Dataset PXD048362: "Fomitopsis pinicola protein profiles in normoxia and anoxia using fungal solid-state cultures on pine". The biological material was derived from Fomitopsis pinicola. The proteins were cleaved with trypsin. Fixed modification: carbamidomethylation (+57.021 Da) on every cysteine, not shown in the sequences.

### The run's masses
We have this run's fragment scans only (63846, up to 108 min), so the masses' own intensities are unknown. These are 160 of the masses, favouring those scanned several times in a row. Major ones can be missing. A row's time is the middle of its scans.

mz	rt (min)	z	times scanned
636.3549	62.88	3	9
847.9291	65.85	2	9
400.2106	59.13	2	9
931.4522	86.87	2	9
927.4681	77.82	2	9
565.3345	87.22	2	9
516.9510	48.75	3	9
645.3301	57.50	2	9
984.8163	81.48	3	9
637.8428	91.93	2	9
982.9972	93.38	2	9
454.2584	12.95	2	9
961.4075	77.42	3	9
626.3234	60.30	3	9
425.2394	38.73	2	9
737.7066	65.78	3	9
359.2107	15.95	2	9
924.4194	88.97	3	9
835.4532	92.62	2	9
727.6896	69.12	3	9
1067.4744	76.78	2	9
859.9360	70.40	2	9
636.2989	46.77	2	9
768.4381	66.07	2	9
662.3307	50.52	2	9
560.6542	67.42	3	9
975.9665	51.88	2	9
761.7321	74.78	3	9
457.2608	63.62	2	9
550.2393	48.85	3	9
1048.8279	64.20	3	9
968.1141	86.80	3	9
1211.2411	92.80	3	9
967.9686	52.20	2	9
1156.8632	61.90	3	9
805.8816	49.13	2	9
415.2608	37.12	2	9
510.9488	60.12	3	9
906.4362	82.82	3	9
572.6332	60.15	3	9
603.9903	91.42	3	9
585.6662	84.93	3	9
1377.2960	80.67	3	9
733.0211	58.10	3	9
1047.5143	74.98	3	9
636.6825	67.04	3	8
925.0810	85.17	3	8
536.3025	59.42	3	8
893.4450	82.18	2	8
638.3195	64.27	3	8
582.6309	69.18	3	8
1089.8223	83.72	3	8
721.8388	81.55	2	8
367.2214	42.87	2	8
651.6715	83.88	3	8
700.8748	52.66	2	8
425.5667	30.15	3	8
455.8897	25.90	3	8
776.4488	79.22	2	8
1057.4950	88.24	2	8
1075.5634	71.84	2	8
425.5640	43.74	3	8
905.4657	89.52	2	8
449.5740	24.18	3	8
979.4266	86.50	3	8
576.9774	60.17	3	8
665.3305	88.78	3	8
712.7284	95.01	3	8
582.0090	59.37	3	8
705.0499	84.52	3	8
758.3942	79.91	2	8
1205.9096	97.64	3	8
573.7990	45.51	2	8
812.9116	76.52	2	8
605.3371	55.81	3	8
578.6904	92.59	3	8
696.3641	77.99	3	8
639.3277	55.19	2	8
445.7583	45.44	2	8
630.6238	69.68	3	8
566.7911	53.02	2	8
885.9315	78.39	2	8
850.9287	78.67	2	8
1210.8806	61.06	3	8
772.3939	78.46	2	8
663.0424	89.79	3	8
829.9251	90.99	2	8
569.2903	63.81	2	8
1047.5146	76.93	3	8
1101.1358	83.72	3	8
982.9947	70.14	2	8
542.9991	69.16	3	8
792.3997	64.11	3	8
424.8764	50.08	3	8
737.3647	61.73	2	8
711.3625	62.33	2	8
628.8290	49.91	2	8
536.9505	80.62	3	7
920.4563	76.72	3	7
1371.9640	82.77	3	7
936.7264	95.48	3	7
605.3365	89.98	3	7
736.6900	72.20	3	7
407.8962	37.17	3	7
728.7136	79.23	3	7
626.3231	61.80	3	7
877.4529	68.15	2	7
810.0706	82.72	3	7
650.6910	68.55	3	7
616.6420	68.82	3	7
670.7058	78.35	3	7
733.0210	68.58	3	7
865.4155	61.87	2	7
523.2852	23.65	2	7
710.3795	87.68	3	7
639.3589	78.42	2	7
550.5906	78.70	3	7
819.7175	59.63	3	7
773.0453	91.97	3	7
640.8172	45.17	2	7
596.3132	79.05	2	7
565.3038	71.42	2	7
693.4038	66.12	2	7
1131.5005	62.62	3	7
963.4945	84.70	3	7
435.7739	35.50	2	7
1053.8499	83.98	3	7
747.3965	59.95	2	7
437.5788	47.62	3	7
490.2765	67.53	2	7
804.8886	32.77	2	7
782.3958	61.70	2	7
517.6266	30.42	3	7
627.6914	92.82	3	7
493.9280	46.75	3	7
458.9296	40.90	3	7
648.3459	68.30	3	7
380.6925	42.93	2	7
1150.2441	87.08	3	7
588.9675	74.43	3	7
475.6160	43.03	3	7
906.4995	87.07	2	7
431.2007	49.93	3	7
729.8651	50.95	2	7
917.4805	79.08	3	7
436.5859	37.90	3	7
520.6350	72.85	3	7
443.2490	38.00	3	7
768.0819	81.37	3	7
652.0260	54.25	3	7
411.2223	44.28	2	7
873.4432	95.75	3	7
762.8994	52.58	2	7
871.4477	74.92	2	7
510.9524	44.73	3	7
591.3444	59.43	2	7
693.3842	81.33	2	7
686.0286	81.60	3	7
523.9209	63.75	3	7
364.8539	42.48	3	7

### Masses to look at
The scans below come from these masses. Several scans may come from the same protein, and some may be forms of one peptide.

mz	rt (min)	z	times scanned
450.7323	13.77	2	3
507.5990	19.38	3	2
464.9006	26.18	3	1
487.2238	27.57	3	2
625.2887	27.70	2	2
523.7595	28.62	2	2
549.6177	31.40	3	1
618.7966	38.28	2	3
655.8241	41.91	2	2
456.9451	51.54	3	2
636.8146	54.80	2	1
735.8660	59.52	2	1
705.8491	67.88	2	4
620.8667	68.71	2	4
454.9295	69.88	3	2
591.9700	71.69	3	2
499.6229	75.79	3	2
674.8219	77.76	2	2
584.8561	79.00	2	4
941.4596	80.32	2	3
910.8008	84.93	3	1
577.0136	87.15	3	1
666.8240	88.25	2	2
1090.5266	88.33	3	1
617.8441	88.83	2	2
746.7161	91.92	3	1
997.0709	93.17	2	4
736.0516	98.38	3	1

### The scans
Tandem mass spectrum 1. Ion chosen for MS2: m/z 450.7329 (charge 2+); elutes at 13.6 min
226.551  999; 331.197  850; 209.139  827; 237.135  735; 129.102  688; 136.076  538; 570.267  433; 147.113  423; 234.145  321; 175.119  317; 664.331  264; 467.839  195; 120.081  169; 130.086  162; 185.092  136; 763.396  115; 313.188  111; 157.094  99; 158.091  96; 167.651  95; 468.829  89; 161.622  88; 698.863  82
Assigned peaks:
147.113,y1 +K
234.145,y2 +S
331.197,y3 +P
664.331,y6 +FAD
763.396,y7 +V
237.135,b2 +HV
570.267,b5 +FAD
129.102,y1-H2O
130.086,y1-NH3
313.188,y3-H2O
209.139,a2
185.092,int. PS
120.081,F immonium
Peptide: HVFADPSK - 99%
Protein: Heme peroxidase (FOMPIDRAFT_1052690, S8DVE2, Fomitopsis schrenkii)

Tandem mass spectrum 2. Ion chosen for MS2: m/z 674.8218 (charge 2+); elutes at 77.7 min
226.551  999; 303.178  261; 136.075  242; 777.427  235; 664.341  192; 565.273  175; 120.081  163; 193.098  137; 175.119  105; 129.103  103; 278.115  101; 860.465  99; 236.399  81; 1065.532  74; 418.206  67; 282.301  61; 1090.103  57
Assigned peaks:
175.119,y1 +R
303.178,y2 +Q
418.206,y3 +D
565.273,y4 +F
664.341,y5 +V
777.427,y6 +L
278.115,b3 +GYG
860.465,y7-CH4SO
193.098,a2
120.081,F immonium
136.075,Y immonium
Peptide: GYGFM[Oxidation]LVFDQR - 99%
Protein: Heme peroxidase (FOMPIDRAFT_1052690, S8DVE2, Fomitopsis schrenkii)

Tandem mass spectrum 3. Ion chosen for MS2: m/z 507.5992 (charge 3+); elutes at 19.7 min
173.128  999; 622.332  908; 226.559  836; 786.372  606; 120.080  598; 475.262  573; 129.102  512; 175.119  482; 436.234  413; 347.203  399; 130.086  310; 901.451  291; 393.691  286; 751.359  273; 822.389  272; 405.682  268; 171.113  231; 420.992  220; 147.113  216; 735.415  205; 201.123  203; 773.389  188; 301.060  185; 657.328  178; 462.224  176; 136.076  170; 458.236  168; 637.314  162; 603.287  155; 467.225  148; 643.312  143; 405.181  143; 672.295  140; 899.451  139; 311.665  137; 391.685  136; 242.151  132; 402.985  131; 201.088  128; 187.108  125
Assigned peaks:
175.119,y1 +R
347.203,y3 +TA
475.262,y4 +Q
622.332,y5 +F
311.665,y5 2+
735.415,y6 +I
657.328,b5
786.372,b6 +E
393.691,b6 2+
899.451,b7 +I
458.236,y4-NH3
120.080,F immonium
Peptide: KRQDEEIFQTAR - 99%
Protein: Heme peroxidase (FOMPIDRAFT_1052690, S8DVE2, Fomitopsis schrenkii)

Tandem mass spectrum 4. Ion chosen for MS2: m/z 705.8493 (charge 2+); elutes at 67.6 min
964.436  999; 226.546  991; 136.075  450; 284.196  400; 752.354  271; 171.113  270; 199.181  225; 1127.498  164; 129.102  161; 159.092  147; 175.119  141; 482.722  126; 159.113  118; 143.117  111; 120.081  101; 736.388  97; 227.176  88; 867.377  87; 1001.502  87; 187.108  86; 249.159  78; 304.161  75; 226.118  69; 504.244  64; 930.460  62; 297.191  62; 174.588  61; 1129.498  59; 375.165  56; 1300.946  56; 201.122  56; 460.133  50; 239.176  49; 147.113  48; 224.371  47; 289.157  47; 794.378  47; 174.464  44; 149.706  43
Assigned peaks:
175.119,y1 +R
304.161,y2 +E
504.244,y4 +AE
752.354,y6 +TF
867.377,y7 +D
964.436,y8 +P
482.722,y8 2+
1127.498,y9 +Y
171.113,b2 +GL
284.196,b3 +L
143.117,a2
199.181,int. LL-CO
227.176,int. LL
120.081,F immonium
136.075,Y immonium
Peptide: GLLYPDTFAEER - 99%
Protein: Heme peroxidase (FOMPIDRAFT_1052690, S8DVE2, Fomitopsis schrenkii)

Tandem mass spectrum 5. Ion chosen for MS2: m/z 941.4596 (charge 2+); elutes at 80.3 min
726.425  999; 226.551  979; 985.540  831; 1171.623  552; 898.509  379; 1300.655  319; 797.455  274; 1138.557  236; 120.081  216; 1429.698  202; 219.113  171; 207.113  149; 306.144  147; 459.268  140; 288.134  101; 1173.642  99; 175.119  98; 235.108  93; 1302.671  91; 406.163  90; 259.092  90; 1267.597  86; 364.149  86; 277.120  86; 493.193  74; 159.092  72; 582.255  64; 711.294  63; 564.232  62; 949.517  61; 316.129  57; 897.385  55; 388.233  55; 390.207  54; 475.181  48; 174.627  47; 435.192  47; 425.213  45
Assigned peaks:
175.119,y1 +R
388.233,y4 +AAA
459.268,y5 +A
726.425,y8 +PGI
797.455,y9 +A
898.509,y10 +T
985.540,y11 +S
1171.623,y12 +W
1300.655,y13 +E
1429.698,y14 +E
219.113,b2 +FA
306.144,b3 +S
582.255,b5 +FE
711.294,b6 +E
897.385,b7 +W
288.134,b3-H2O
207.113,int. SF-CO
235.108,int. SF
259.092,int. EE
277.120,int. FE
316.129,int. EW
364.149,int. SFE
406.163,int. FEE
493.193,int. SFEE
120.081,F immonium
159.092,W immonium
Peptide: FASFEEWSTAPGIAAAAR - 99%
Protein: Heme peroxidase (FOMPIDRAFT_1052690, S8DVE2, Fomitopsis schrenkii)

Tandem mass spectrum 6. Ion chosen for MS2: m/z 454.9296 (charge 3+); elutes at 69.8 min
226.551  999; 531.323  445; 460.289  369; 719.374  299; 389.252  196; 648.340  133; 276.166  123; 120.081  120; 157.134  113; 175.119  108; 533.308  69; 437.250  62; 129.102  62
Assigned peaks:
175.119,y1 +R
276.166,y2 +T
389.252,y3 +I
460.289,y4 +A
531.323,y5 +A
533.308,b5
648.340,b6 +D
719.374,b7 +A
120.081,F immonium
Peptide: KGVFTDALAAITR - 99%
Protein: Heme peroxidase (FOMPIDRAFT_1052690, S8DVE2, Fomitopsis schrenkii)

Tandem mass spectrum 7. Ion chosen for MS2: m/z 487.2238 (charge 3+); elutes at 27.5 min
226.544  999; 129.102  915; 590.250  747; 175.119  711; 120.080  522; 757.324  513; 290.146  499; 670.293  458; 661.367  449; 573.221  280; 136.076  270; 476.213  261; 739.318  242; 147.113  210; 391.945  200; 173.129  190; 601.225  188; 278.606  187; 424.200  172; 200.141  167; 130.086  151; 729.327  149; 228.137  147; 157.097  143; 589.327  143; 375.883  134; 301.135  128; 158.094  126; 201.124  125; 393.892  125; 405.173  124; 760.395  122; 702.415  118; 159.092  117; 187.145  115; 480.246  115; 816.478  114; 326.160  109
Assigned peaks:
175.119,y1 +R
290.146,y2 +D
405.173,y3 +D
476.213,y4 +A
590.250,y5 +N
670.293,b5
757.324,b6 +S
158.094,y1-NH3
573.221,y5-NH3
326.160,b2-NH3
739.318,b6-H2O
729.327,a6
159.092,W immonium
Peptide: WRDPDSLNADDR - 99%
Protein: Heme peroxidase (FOMPIDRAFT_1052690, S8DVE2, Fomitopsis schrenkii)

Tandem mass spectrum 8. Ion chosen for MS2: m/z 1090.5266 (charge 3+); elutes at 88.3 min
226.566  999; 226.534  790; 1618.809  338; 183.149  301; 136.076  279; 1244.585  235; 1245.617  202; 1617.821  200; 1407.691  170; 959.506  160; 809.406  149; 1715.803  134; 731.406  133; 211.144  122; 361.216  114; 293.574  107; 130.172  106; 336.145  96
Assigned peaks:
361.216,y3 +SVR
731.406,y6 +EQL
959.506,y8 +ID
1407.691,y12
1617.821,y14 +PI
809.406,y14 2+
136.076,Y immonium
Peptide: DWNKNNTTSYLDLSPIYGNNIDEQLSVR - 60%
Protein: Heme peroxidase (FOMPIDRAFT_1052690, S8DVE2, Fomitopsis schrenkii), if the peptide is right

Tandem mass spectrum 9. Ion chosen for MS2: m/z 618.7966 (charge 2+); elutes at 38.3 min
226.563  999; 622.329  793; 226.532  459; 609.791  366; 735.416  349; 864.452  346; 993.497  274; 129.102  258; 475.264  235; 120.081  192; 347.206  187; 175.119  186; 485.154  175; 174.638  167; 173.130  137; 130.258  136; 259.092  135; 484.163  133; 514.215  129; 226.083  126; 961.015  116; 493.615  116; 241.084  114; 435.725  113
Compared with scan 3, the neutral mass is about 284.20 Da lighter. The peaks in common include that scan's y1, y3, y4, y5 and y6.
Assigned peaks:
175.119,y1 +R
347.206,y3 +TA
475.264,y4 +Q
622.329,y5 +F
735.416,y6 +I
864.452,y7 +E
993.497,y8 +E
226.083,b2-H2O
484.163,b4-H2O
485.154,b4-NH3
609.791,precursor-H2O 2+
241.084,int. EE-H2O
259.092,int. EE
120.081,F immonium
Peptide: QDEEIFQTAR - 99%
Protein: Heme peroxidase (FOMPIDRAFT_1052690, S8DVE2, Fomitopsis schrenkii)

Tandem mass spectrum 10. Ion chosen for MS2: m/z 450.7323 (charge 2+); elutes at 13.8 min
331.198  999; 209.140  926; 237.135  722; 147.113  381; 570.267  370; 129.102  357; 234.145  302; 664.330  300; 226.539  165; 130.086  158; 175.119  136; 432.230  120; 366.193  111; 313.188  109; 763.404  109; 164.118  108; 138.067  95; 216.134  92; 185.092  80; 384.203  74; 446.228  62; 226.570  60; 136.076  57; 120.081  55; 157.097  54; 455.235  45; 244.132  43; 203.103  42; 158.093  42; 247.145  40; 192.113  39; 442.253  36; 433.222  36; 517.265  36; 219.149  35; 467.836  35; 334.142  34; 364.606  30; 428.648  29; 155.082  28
The same precursor as scan 1 and at about the same time. Recurring here: scan 1's b2, b5, y1, y2, y3, y6 and y7.
Assigned peaks:
147.113,y1 +K
234.145,y2 +S
331.198,y3 +P
446.228,y4 +D
517.265,y5 +A
664.330,y6 +F
763.404,y7 +V
237.135,b2 +HV
384.203,b3 +F
570.267,b5 +AD
129.102,y1-H2O
130.086,y1-NH3
216.134,y2-H2O
313.188,y3-H2O
366.193,b3-H2O
209.140,a2
157.097,int. PS-CO
185.092,int. PS
219.149,int. VF-CO
247.145,int. VF
334.142,int. FAD
120.081,F immonium
Peptide: HVFADPSK - 99%
Protein: Heme peroxidase (FOMPIDRAFT_1052690, S8DVE2, Fomitopsis schrenkii)

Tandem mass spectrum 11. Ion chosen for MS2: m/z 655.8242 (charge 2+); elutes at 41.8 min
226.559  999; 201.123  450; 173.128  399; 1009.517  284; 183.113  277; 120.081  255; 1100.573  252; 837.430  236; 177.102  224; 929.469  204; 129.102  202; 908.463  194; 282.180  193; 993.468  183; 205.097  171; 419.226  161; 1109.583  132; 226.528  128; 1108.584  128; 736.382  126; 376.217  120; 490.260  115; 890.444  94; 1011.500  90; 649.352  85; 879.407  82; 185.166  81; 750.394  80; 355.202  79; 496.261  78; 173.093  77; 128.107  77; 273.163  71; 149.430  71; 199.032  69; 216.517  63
Assigned peaks:
419.226,y4
490.260,y5 +A
750.394,y7 +M[Oxidation]L
879.407,y8 +E
993.468,y9 +N
205.097,b2 +GF
129.102,y1-H2O
929.469,y9-CH4SO
177.102,a2
120.081,F immonium
Peptide: GFINEM[Oxidation]LAGSQK - 99%
Protein: Heme peroxidase (FOMPIDRAFT_1052690, S8DVE2, Fomitopsis schrenkii)

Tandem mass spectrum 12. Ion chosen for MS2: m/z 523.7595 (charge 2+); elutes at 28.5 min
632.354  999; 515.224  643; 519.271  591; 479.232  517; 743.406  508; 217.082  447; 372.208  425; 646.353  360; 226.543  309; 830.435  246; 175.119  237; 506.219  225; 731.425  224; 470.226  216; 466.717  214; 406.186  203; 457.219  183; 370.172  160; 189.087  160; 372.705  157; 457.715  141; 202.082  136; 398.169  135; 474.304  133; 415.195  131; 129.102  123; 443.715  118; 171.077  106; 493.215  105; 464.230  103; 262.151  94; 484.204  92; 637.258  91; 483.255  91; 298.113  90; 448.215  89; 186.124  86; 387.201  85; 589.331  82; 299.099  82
Assigned peaks:
175.119,y1 +R
262.151,y2 +S
474.304,y4 +LV
589.331,y5 +D
646.353,y6 +G
743.406,y7 +P
372.208,y7 2+
830.435,y8 +S
217.082,b2 +TD
464.230,y9-H2O 2+
189.087,a2
Peptide: TDSPGDLVSR - 99%
Protein: Heme peroxidase (FOMPIDRAFT_1052690, S8DVE2, Fomitopsis schrenkii)
Another precursor seems to contribute: GGSNVILCAR [z=2] - b3 202.082, y3 406.186, b5 415.195, y4 519.271, y5 632.354, y6 731.425

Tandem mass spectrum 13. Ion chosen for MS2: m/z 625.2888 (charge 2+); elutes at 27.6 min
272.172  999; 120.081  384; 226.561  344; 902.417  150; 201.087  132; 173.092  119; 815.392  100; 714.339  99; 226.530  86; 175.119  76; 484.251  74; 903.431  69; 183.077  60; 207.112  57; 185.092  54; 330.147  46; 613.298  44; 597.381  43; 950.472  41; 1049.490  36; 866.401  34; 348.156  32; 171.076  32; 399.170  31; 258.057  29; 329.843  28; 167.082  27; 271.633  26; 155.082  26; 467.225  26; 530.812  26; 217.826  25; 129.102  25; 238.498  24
Assigned peaks:
175.119,y1 +R
272.172,y2 +P
484.251,y4 +PD
613.298,y5 +E
714.339,y6 +T
815.392,y7 +T
902.417,y8 +S
1049.490,y9 +F
201.087,b2 +EA
348.156,b3 +F
467.225,y4-NH3
183.077,b2-H2O
330.147,b3-H2O
173.092,a2
120.081,F immonium
Peptide: EAFSTTEPDPR - 99%
Protein: Heme peroxidase (FOMPIDRAFT_1052690, S8DVE2, Fomitopsis schrenkii)

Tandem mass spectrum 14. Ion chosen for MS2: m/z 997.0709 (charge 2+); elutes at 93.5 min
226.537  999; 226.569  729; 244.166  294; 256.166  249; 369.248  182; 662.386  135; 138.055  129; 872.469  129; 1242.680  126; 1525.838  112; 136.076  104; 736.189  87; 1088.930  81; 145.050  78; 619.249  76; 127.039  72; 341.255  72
Assigned peaks:
244.166,y2 +PK
872.469,y8
1525.838,y14
256.166,b3 +VGV
369.248,b4 +I
341.255,a4
Peptide: VGVIVNGLIQQSIEEAVPK - 90%
Protein: Heme peroxidase (FOMPIDRAFT_1052690, S8DVE2, Fomitopsis schrenkii)

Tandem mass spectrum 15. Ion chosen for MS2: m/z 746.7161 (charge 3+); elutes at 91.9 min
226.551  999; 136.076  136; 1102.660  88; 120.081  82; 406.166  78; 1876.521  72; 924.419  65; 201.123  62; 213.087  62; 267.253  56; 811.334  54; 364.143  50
Assigned peaks:
1102.660,y10
811.334,b7
406.166,b7 2+
924.419,b8 +L
364.143,b3-H2O
120.081,F immonium
Peptide: HPM[Oxidation]PANM[Oxidation]LPDPGLVFDTLLK - 60%
Protein: Heme peroxidase (FOMPIDRAFT_1052690, S8DVE2, Fomitopsis schrenkii), if the peptide is right

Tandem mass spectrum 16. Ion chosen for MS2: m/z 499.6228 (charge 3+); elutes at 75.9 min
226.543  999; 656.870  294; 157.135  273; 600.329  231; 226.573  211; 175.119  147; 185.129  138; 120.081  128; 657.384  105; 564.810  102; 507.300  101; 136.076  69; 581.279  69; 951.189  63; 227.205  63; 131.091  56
Assigned peaks:
175.119,y1 +R
507.300,y9 2+
564.810,y10 2+ +D
600.329,y11 2+ +A
656.870,y12 2+ +L
185.129,b2 +AI
157.135,a2
Peptide: AILADAINLVRGDR - 90%
Protein: Heme peroxidase (FOMPIDRAFT_1052690, S8DVE2, Fomitopsis schrenkii)

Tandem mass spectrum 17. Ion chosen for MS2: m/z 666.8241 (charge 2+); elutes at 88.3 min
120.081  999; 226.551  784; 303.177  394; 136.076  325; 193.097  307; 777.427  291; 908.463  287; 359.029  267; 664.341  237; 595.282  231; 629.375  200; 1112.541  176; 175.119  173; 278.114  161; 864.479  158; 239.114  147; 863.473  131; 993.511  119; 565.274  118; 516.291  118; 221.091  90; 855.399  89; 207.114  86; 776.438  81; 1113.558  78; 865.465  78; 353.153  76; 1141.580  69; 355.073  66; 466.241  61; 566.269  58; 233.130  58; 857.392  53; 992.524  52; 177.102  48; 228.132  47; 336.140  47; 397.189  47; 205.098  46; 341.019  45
Compared with scan 2, the neutral mass is about 16.00 Da lighter. The peaks in common include that scan's b3, y1, y2, y4, y5 and y6.
Assigned peaks:
175.119,y1 +R
303.177,y2 +Q
565.274,y4 +FD
664.341,y5 +V
777.427,y6 +L
908.463,y7 +M
1112.541,y9 +GF
221.091,b2 +GY
278.114,b3 +G
193.097,a2
177.102,int. GF-CO
205.098,int. GF
336.140,int. GFM
120.081,F immonium
136.076,Y immonium
Peptide: GYGFMLVFDQR - 99%
Protein: Heme peroxidase (FOMPIDRAFT_1052690, S8DVE2, Fomitopsis schrenkii)
Another precursor seems to contribute: THNLEPYFESFINNLR [z=3] - b2 239.114, b4 466.241, y4 516.291, b5 595.282, y5 629.375, y6 776.438, b7 855.399, y7 863.473

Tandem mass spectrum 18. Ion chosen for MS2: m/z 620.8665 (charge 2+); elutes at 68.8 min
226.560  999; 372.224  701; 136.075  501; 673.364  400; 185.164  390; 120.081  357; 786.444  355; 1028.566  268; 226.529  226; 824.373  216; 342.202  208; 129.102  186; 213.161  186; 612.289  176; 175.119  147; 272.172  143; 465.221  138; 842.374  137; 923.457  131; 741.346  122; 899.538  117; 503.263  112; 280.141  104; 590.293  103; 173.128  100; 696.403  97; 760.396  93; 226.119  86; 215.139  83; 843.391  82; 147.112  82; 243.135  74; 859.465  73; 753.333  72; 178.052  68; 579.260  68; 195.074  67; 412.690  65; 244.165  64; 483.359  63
Assigned peaks:
175.119,y1 +R
503.263,y4 +EQA
673.364,y6 +GI
786.444,y7 +L
899.538,y8 +I
1028.566,y9 +E
213.161,b2 +VI
342.202,b3 +E
185.164,a2
Peptide: VIEILGIEQAR - 99%
Protein: Heme peroxidase (FOMPIDRAFT_1052690, S8DVE2, Fomitopsis schrenkii)

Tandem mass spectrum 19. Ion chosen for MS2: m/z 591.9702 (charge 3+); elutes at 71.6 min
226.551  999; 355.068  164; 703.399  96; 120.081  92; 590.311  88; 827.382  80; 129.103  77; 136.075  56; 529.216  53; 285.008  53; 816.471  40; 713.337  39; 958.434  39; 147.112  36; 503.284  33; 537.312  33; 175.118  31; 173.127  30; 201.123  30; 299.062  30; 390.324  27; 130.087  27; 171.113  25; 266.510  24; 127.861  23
Assigned peaks:
147.112,y1 +K
503.284,y4 +INE
590.311,y5 +S
703.399,y6 +L
529.216,b4
713.337,b6 +IA
827.382,b7 +N
129.103,y1-H2O
130.087,y1-NH3
136.075,Y immonium
Peptide: NHNYIANMLLSINEK - 99%
Protein: Heme peroxidase (FOMPIDRAFT_1052690, S8DVE2, Fomitopsis schrenkii)

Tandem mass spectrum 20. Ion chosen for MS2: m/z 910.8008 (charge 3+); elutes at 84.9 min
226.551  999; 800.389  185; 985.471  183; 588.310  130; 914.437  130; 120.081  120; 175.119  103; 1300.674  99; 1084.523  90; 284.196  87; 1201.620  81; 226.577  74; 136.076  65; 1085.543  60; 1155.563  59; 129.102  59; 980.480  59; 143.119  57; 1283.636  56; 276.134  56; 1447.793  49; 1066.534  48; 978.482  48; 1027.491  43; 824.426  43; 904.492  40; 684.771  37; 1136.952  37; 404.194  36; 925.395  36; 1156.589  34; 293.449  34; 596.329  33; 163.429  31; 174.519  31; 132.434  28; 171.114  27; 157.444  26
Assigned peaks:
175.119,y1 +R
404.194,y3 +ND
588.310,y5 +AI
800.389,y7 +PD
914.437,y8 +N
985.471,y9 +A
1084.523,y10 +V
1155.563,y11 +A
1283.636,y12 +Q
1066.534,y20 2+
171.114,b2 +GL
284.196,b3 +I
904.492,b9
1201.620,b12 +PEA
1300.674,b13 +V
143.119,a2
276.134,int. FQ
120.081,F immonium
Peptide: GLIVTDPHAPEAVFQAVANPDAINDR - 99%
Protein: Heme peroxidase (FOMPIDRAFT_1052690, S8DVE2, Fomitopsis schrenkii)

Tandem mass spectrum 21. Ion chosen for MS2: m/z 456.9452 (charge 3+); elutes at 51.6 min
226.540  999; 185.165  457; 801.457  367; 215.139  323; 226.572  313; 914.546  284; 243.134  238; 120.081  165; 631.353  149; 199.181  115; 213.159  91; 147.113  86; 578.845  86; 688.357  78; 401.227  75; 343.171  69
Against scan 18, the neutral mass is about 128.10 Da heavier. The peaks in common include that scan's b2. Shifted by that mass: that scan's y4 to 631.353 (y5 here), y6 to 801.457 (y7 here), y7 to 914.546 (y8 here).
Assigned peaks:
147.113,y1 +K
631.353,y5
801.457,y7 +GI
401.227,y7 2+
914.546,y8 +L
578.845,y10 2+ +EI
213.159,b2 +VI
185.165,a2
215.139,int. IE-CO
243.134,int. IE
Peptide: VIEILGIEQARK - 90%
Protein: Heme peroxidase (FOMPIDRAFT_1052690, S8DVE2, Fomitopsis schrenkii)

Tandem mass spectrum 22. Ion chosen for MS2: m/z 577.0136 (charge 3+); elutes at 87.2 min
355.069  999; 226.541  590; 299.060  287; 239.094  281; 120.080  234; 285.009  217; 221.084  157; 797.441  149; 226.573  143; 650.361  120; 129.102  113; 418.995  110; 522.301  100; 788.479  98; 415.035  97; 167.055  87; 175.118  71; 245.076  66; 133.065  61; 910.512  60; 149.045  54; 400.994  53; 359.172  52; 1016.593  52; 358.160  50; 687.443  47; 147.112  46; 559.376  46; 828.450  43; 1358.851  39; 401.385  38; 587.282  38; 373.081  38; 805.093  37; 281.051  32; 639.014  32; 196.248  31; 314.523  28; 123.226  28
Assigned peaks:
147.112,y1 +K
559.376,y5
687.443,y6 +Q
788.479,y7 +T
1016.593,y9 +DL
828.450,b7
129.102,y1-H2O
120.080,F immonium
Peptide: KLPFNIDLTQSLLVK - 90%
Protein: Heme peroxidase (FOMPIDRAFT_1052690, S8DVE2, Fomitopsis schrenkii)
Another precursor seems to contribute: EDLFQSFLR [z=2] - y1 175.118, b2 245.076, b3 358.160, y4 522.301, y5 650.361, y7 910.512

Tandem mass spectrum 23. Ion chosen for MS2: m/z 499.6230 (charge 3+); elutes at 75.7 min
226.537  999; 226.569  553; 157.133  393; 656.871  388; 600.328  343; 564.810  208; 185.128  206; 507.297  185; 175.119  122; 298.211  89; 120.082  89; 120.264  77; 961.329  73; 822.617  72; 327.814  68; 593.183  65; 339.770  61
Same precursor as scan 16 and at about the same time. Shared peaks include scan 16's b2, y1, y9 2+, y10 2+, y11 2+ and y12 2+.
Assigned peaks:
175.119,y1 +R
507.297,y9 2+
564.810,y10 2+ +D
600.328,y11 2+ +A
656.871,y12 2+ +L
185.128,b2 +AI
298.211,b3 +L
157.133,a2
Peptide: AILADAINLVRGDR - 90%
Protein: Heme peroxidase (FOMPIDRAFT_1052690, S8DVE2, Fomitopsis schrenkii)

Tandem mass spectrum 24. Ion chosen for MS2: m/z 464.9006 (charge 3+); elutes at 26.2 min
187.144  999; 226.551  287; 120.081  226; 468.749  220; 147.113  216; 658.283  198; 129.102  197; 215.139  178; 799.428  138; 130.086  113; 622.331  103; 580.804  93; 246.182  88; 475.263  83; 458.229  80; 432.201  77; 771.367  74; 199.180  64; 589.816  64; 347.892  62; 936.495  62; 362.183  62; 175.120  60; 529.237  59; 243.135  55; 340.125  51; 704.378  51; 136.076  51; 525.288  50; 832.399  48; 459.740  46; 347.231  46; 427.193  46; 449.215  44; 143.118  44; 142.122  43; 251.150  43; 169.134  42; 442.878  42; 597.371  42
Against scan 3, the neutral mass is about 128.10 Da lighter. Shared peaks include scan 3's y1, y4 and y5. Moved by the same mass: scan 3's b5 to 529.237 (b4 here), b6 to 658.283 (b5 here), b7 to 771.367 (b6 here).
Assigned peaks:
175.120,y1 +R
475.263,y4 +QTA
622.331,y5 +F
529.237,b4
658.283,b5 +E
771.367,b6 +I
120.081,F immonium
Peptide: RQDEEIFQTAR - 99%
Protein: Heme peroxidase (FOMPIDRAFT_1052690, S8DVE2, Fomitopsis schrenkii)
Another precursor seems to contribute: TIELHSDHLTVK [z=3] - y1 147.113, b2 215.139, y2 246.182, y3 347.231, y5 597.371, y7 799.428, y8 936.495

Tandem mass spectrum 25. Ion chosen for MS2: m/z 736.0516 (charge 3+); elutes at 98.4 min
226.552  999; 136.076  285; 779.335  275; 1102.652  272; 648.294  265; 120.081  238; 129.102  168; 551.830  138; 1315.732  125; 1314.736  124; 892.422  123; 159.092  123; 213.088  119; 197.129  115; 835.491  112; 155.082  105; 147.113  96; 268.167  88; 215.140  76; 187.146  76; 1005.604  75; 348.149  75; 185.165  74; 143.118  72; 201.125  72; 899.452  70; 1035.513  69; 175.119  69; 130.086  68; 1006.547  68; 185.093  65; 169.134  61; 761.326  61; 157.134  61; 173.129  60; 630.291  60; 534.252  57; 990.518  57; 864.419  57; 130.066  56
Assigned peaks:
147.113,y1 +K
187.146,y3 2+ +LL
835.491,y7
1005.604,y9 +GL
1102.652,y10 +P
551.830,y10 2+
1314.736,y12 +PD
534.252,b5
648.294,b6 +N
779.335,b7 +M
892.422,b8 +L
129.102,y1-H2O
130.086,y1-NH3
348.149,b3-H2O
761.326,b7-H2O
864.419,a8
155.082,int. PG
185.093,int. PD-CO
197.129,int. TL-H2O
213.088,int. PD
215.140,int. TL
268.167,int. PGL
120.081,F immonium
1315.732,y12 13C
Peptide: HPMPANMLPDPGLVFDTLLK - 90%
Protein: Heme peroxidase (FOMPIDRAFT_1052690, S8DVE2, Fomitopsis schrenkii)

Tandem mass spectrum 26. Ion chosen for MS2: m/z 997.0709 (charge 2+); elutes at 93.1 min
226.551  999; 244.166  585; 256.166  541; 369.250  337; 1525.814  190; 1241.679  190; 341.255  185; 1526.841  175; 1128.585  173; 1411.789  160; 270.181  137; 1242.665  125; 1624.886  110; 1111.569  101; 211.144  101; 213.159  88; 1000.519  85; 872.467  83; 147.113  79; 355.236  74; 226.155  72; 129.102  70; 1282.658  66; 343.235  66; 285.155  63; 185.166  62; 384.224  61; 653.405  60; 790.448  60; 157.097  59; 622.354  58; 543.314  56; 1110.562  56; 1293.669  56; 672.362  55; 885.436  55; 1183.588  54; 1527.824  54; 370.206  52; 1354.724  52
Same precursor as scan 14 and at about the same time. Shared peaks include that scan's b3, b4, y2, y8 and y14.
Assigned peaks:
147.113,y1 +K
244.166,y2 +P
343.235,y3 +V
543.314,y5 +EA
672.362,y6 +E
872.467,y8 +SI
1000.519,y9 +Q
1128.585,y10 +Q
1241.679,y11 +I
1411.789,y13 +GL
1525.814,y14 +N
1624.886,y15 +V
157.097,b2 +VG
256.166,b3 +V
369.250,b4 +I
226.155,y2-H2O
1110.562,y10-H2O
1111.569,y10-NH3
622.354,b7-NH3
129.102,a2
341.255,a4
185.166,int. VI-CO
213.159,int. VI
270.181,int. GVI
285.155,int. NGL
355.236,int. LIQ
370.206,int. IQQ
384.224,int. IVNG
Peptide: VGVIVNGLIQQSIEEAVPK - 99%
Protein: Heme peroxidase (FOMPIDRAFT_1052690, S8DVE2, Fomitopsis schrenkii)

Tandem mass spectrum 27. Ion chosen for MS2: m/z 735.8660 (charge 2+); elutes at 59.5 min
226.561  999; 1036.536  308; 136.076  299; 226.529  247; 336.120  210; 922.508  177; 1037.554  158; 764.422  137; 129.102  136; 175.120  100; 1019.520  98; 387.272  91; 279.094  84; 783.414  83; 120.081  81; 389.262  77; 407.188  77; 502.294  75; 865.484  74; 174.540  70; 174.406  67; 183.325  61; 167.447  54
Assigned peaks:
175.120,y1 +R
387.272,y3 +VI
502.294,y4 +D
764.422,y6 +YV
865.484,y7 +T
922.508,y8 +G
1036.536,y9 +N
279.094,b2 +YD
336.120,b3 +G
1019.520,y9-NH3
136.076,Y immonium
Peptide: YDGVNGTYVDVIR - 99%
Protein: Heme peroxidase (FOMPIDRAFT_1052690, S8DVE2, Fomitopsis schrenkii)

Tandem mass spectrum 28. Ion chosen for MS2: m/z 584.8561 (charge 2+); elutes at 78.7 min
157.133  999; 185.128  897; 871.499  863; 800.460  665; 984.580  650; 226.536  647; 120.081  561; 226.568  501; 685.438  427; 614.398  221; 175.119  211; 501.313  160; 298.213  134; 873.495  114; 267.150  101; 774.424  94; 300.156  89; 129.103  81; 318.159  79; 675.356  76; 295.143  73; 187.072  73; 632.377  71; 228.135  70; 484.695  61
Against scan 23, this peptide measures about 328.15 Da lighter. Recurring here: scan 23's b2, b3 and y1.
Assigned peaks:
175.119,y1 +R
501.313,y4 +NLV
614.398,y5 +I
685.438,y6 +A
800.460,y7 +D
871.499,y8 +A
984.580,y9 +L
185.128,b2 +AI
298.213,b3 +L
157.133,a2
187.072,int. AD
228.135,int. IN
300.156,int. LAD
Peptide: AILADAINLVR - 99%
Protein: Heme peroxidase (FOMPIDRAFT_1052690, S8DVE2, Fomitopsis schrenkii)

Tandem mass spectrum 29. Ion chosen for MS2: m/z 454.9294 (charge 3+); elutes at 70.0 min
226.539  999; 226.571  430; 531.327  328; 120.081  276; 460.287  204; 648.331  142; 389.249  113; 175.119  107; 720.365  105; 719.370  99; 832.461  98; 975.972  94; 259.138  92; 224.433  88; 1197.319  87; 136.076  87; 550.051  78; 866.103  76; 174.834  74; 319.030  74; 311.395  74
Same precursor as scan 6 and at about the same time. The peaks in common include that scan's b6, b7, y1, y3, y4 and y5.
Assigned peaks:
175.119,y1 +R
389.249,y3 +IT
460.287,y4 +A
531.327,y5 +A
648.331,b6
719.370,b7 +A
832.461,b8 +L
259.138,y2-NH3
120.081,F immonium
Peptide: KGVFTDALAAITR - 99%
Protein: Heme peroxidase (FOMPIDRAFT_1052690, S8DVE2, Fomitopsis schrenkii)

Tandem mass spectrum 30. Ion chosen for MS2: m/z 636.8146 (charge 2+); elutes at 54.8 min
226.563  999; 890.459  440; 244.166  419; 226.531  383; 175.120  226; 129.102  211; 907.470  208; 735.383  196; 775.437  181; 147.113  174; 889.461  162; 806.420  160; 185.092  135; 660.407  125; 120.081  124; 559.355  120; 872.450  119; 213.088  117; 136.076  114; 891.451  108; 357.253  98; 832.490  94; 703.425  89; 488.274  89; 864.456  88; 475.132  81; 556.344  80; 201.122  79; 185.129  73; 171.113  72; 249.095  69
Assigned peaks:
147.113,y1 +K
244.166,y2 +P
357.253,y3 +L
556.344,y6 +GAA
703.425,y7 +F
213.088,b2 +DP
129.102,y1-H2O
185.092,a2
120.081,F immonium
Peptide: DPDNGAFGAALPK - 99%
Protein: Heme peroxidase (FOMPIDRAFT_1052690, S8DVE2, Fomitopsis schrenkii)
Another precursor seems to contribute: RYVSATGATLDDTTGLLR [z=3] - y1 175.120, y5 559.355, y6 660.407, b7 735.383, y7 775.437, b8 806.420, y8 890.459, b9 907.470

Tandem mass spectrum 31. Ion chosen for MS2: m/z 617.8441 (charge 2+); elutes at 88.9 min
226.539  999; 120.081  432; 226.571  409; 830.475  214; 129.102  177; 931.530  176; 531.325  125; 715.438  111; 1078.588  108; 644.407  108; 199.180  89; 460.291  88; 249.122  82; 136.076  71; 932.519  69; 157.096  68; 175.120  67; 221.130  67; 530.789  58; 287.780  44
Relative to scan 29, this peptide measures about 128.09 Da lighter. The peaks in common include that scan's y1, y4 and y5.
Assigned peaks:
175.120,y1 +R
460.291,y4 +AIT
531.325,y5 +A
644.407,y6 +L
715.438,y7 +A
830.475,y8 +D
931.530,y9 +T
1078.588,y10 +F
157.096,b2 +GV
530.789,y10-H2O 2+
129.102,a2
221.130,int. FT-CO
249.122,int. FT
120.081,F immonium
Peptide: GVFTDALAAITR - 99%
Protein: Heme peroxidase (FOMPIDRAFT_1052690, S8DVE2, Fomitopsis schrenkii)

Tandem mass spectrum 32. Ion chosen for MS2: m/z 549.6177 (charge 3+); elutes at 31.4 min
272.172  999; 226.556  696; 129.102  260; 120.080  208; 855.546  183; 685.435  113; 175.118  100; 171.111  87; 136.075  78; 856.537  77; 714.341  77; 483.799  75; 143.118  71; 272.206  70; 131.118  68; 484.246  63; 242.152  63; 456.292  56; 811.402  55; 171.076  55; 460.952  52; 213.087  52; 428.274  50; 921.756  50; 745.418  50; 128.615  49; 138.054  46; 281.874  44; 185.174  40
Compared with scan 13, the neutral mass is about 397.27 Da heavier. Recurring here: scan 13's y1, y2, y4 and y6. Moved by the same mass: that scan's b3 to 745.418 (b7 here).
Assigned peaks:
175.118,y1 +R
272.172,y2 +P
484.246,y4 +PD
714.341,y6 +TE
171.111,b2 +VA
745.418,b7
143.118,a2
213.087,int. PD
120.080,F immonium
Peptide: VAVKEAFSTTEPDPR - 90%
Protein: Heme peroxidase (FOMPIDRAFT_1052690, S8DVE2, Fomitopsis schrenkii)

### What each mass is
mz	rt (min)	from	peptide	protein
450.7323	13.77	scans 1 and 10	HVFADPSK	Heme peroxidase (S8DVE2)
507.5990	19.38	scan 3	KRQDEEIFQTAR	Heme peroxidase (S8DVE2)
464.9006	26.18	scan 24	RQDEEIFQTAR	Heme peroxidase (S8DVE2)
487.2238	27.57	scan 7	WRDPDSLNADDR	Heme peroxidase (S8DVE2)
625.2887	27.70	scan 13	EAFSTTEPDPR	Heme peroxidase (S8DVE2)
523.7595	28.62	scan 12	TDSPGDLVSR	Heme peroxidase (S8DVE2)
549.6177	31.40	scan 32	VAVKEAFSTTEPDPR	Heme peroxidase (S8DVE2)
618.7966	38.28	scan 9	QDEEIFQTAR	Heme peroxidase (S8DVE2)
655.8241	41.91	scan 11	GFINEM[Oxidation]LAGSQK	Heme peroxidase (S8DVE2)
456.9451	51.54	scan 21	VIEILGIEQARK	Heme peroxidase (S8DVE2)
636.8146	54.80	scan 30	DPDNGAFGAALPK	Heme peroxidase (S8DVE2)
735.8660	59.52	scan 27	YDGVNGTYVDVIR	Heme peroxidase (S8DVE2)
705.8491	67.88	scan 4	GLLYPDTFAEER	Heme peroxidase (S8DVE2)
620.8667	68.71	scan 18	VIEILGIEQAR	Heme peroxidase (S8DVE2)
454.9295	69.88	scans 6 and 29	KGVFTDALAAITR	Heme peroxidase (S8DVE2)
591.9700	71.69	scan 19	NHNYIANMLLSINEK	Heme peroxidase (S8DVE2)
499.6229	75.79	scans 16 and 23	AILADAINLVRGDR	Heme peroxidase (S8DVE2)
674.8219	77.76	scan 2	GYGFM[Oxidation]LVFDQR	Heme peroxidase (S8DVE2)
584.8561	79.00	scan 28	AILADAINLVR	Heme peroxidase (S8DVE2)
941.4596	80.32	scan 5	FASFEEWSTAPGIAAAAR	Heme peroxidase (S8DVE2)
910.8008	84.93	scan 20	GLIVTDPHAPEAVFQAVANPDAINDR	Heme peroxidase (S8DVE2)
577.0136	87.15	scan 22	KLPFNIDLTQSLLVK	Heme peroxidase (S8DVE2)
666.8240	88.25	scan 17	GYGFMLVFDQR	Heme peroxidase (S8DVE2)
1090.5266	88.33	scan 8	DWNKNNTTSYLDLSPIYGNNIDEQLSVR (uncertain)	Heme peroxidase (S8DVE2), if the peptide is right
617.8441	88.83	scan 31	GVFTDALAAITR	Heme peroxidase (S8DVE2)
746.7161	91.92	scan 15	HPM[Oxidation]PANM[Oxidation]LPDPGLVFDTLLK (uncertain)	Heme peroxidase (S8DVE2), if the peptide is right
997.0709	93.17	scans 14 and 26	VGVIVNGLIQQSIEEAVPK	Heme peroxidase (S8DVE2)
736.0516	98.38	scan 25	HPMPANMLPDPGLVFDTLLK	Heme peroxidase (S8DVE2)

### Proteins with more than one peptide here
- Scans 1, 2, 3, 4, 5, 6, 7, 9, 10, 11, 12, 13, 14, 16, 17, 18, 19, 20, 21, 22, 23, 24, 25, 26, 27, 28, 29, 30, 31 and 32: 25 peptides of Heme peroxidase (FOMPIDRAFT_1052690, S8DVE2, Fomitopsis schrenkii). These scans cover residues 4-18, 76-114, 180-199, 266-277, 295-309, 312-335, 375-384, 435-449, 495-506, 524-541, 579-592, 614-626, 688-695, 710-720, 763-775, 840-858 and 873-884 of its 1111 residues. Scans 8 and 15 may belong here too.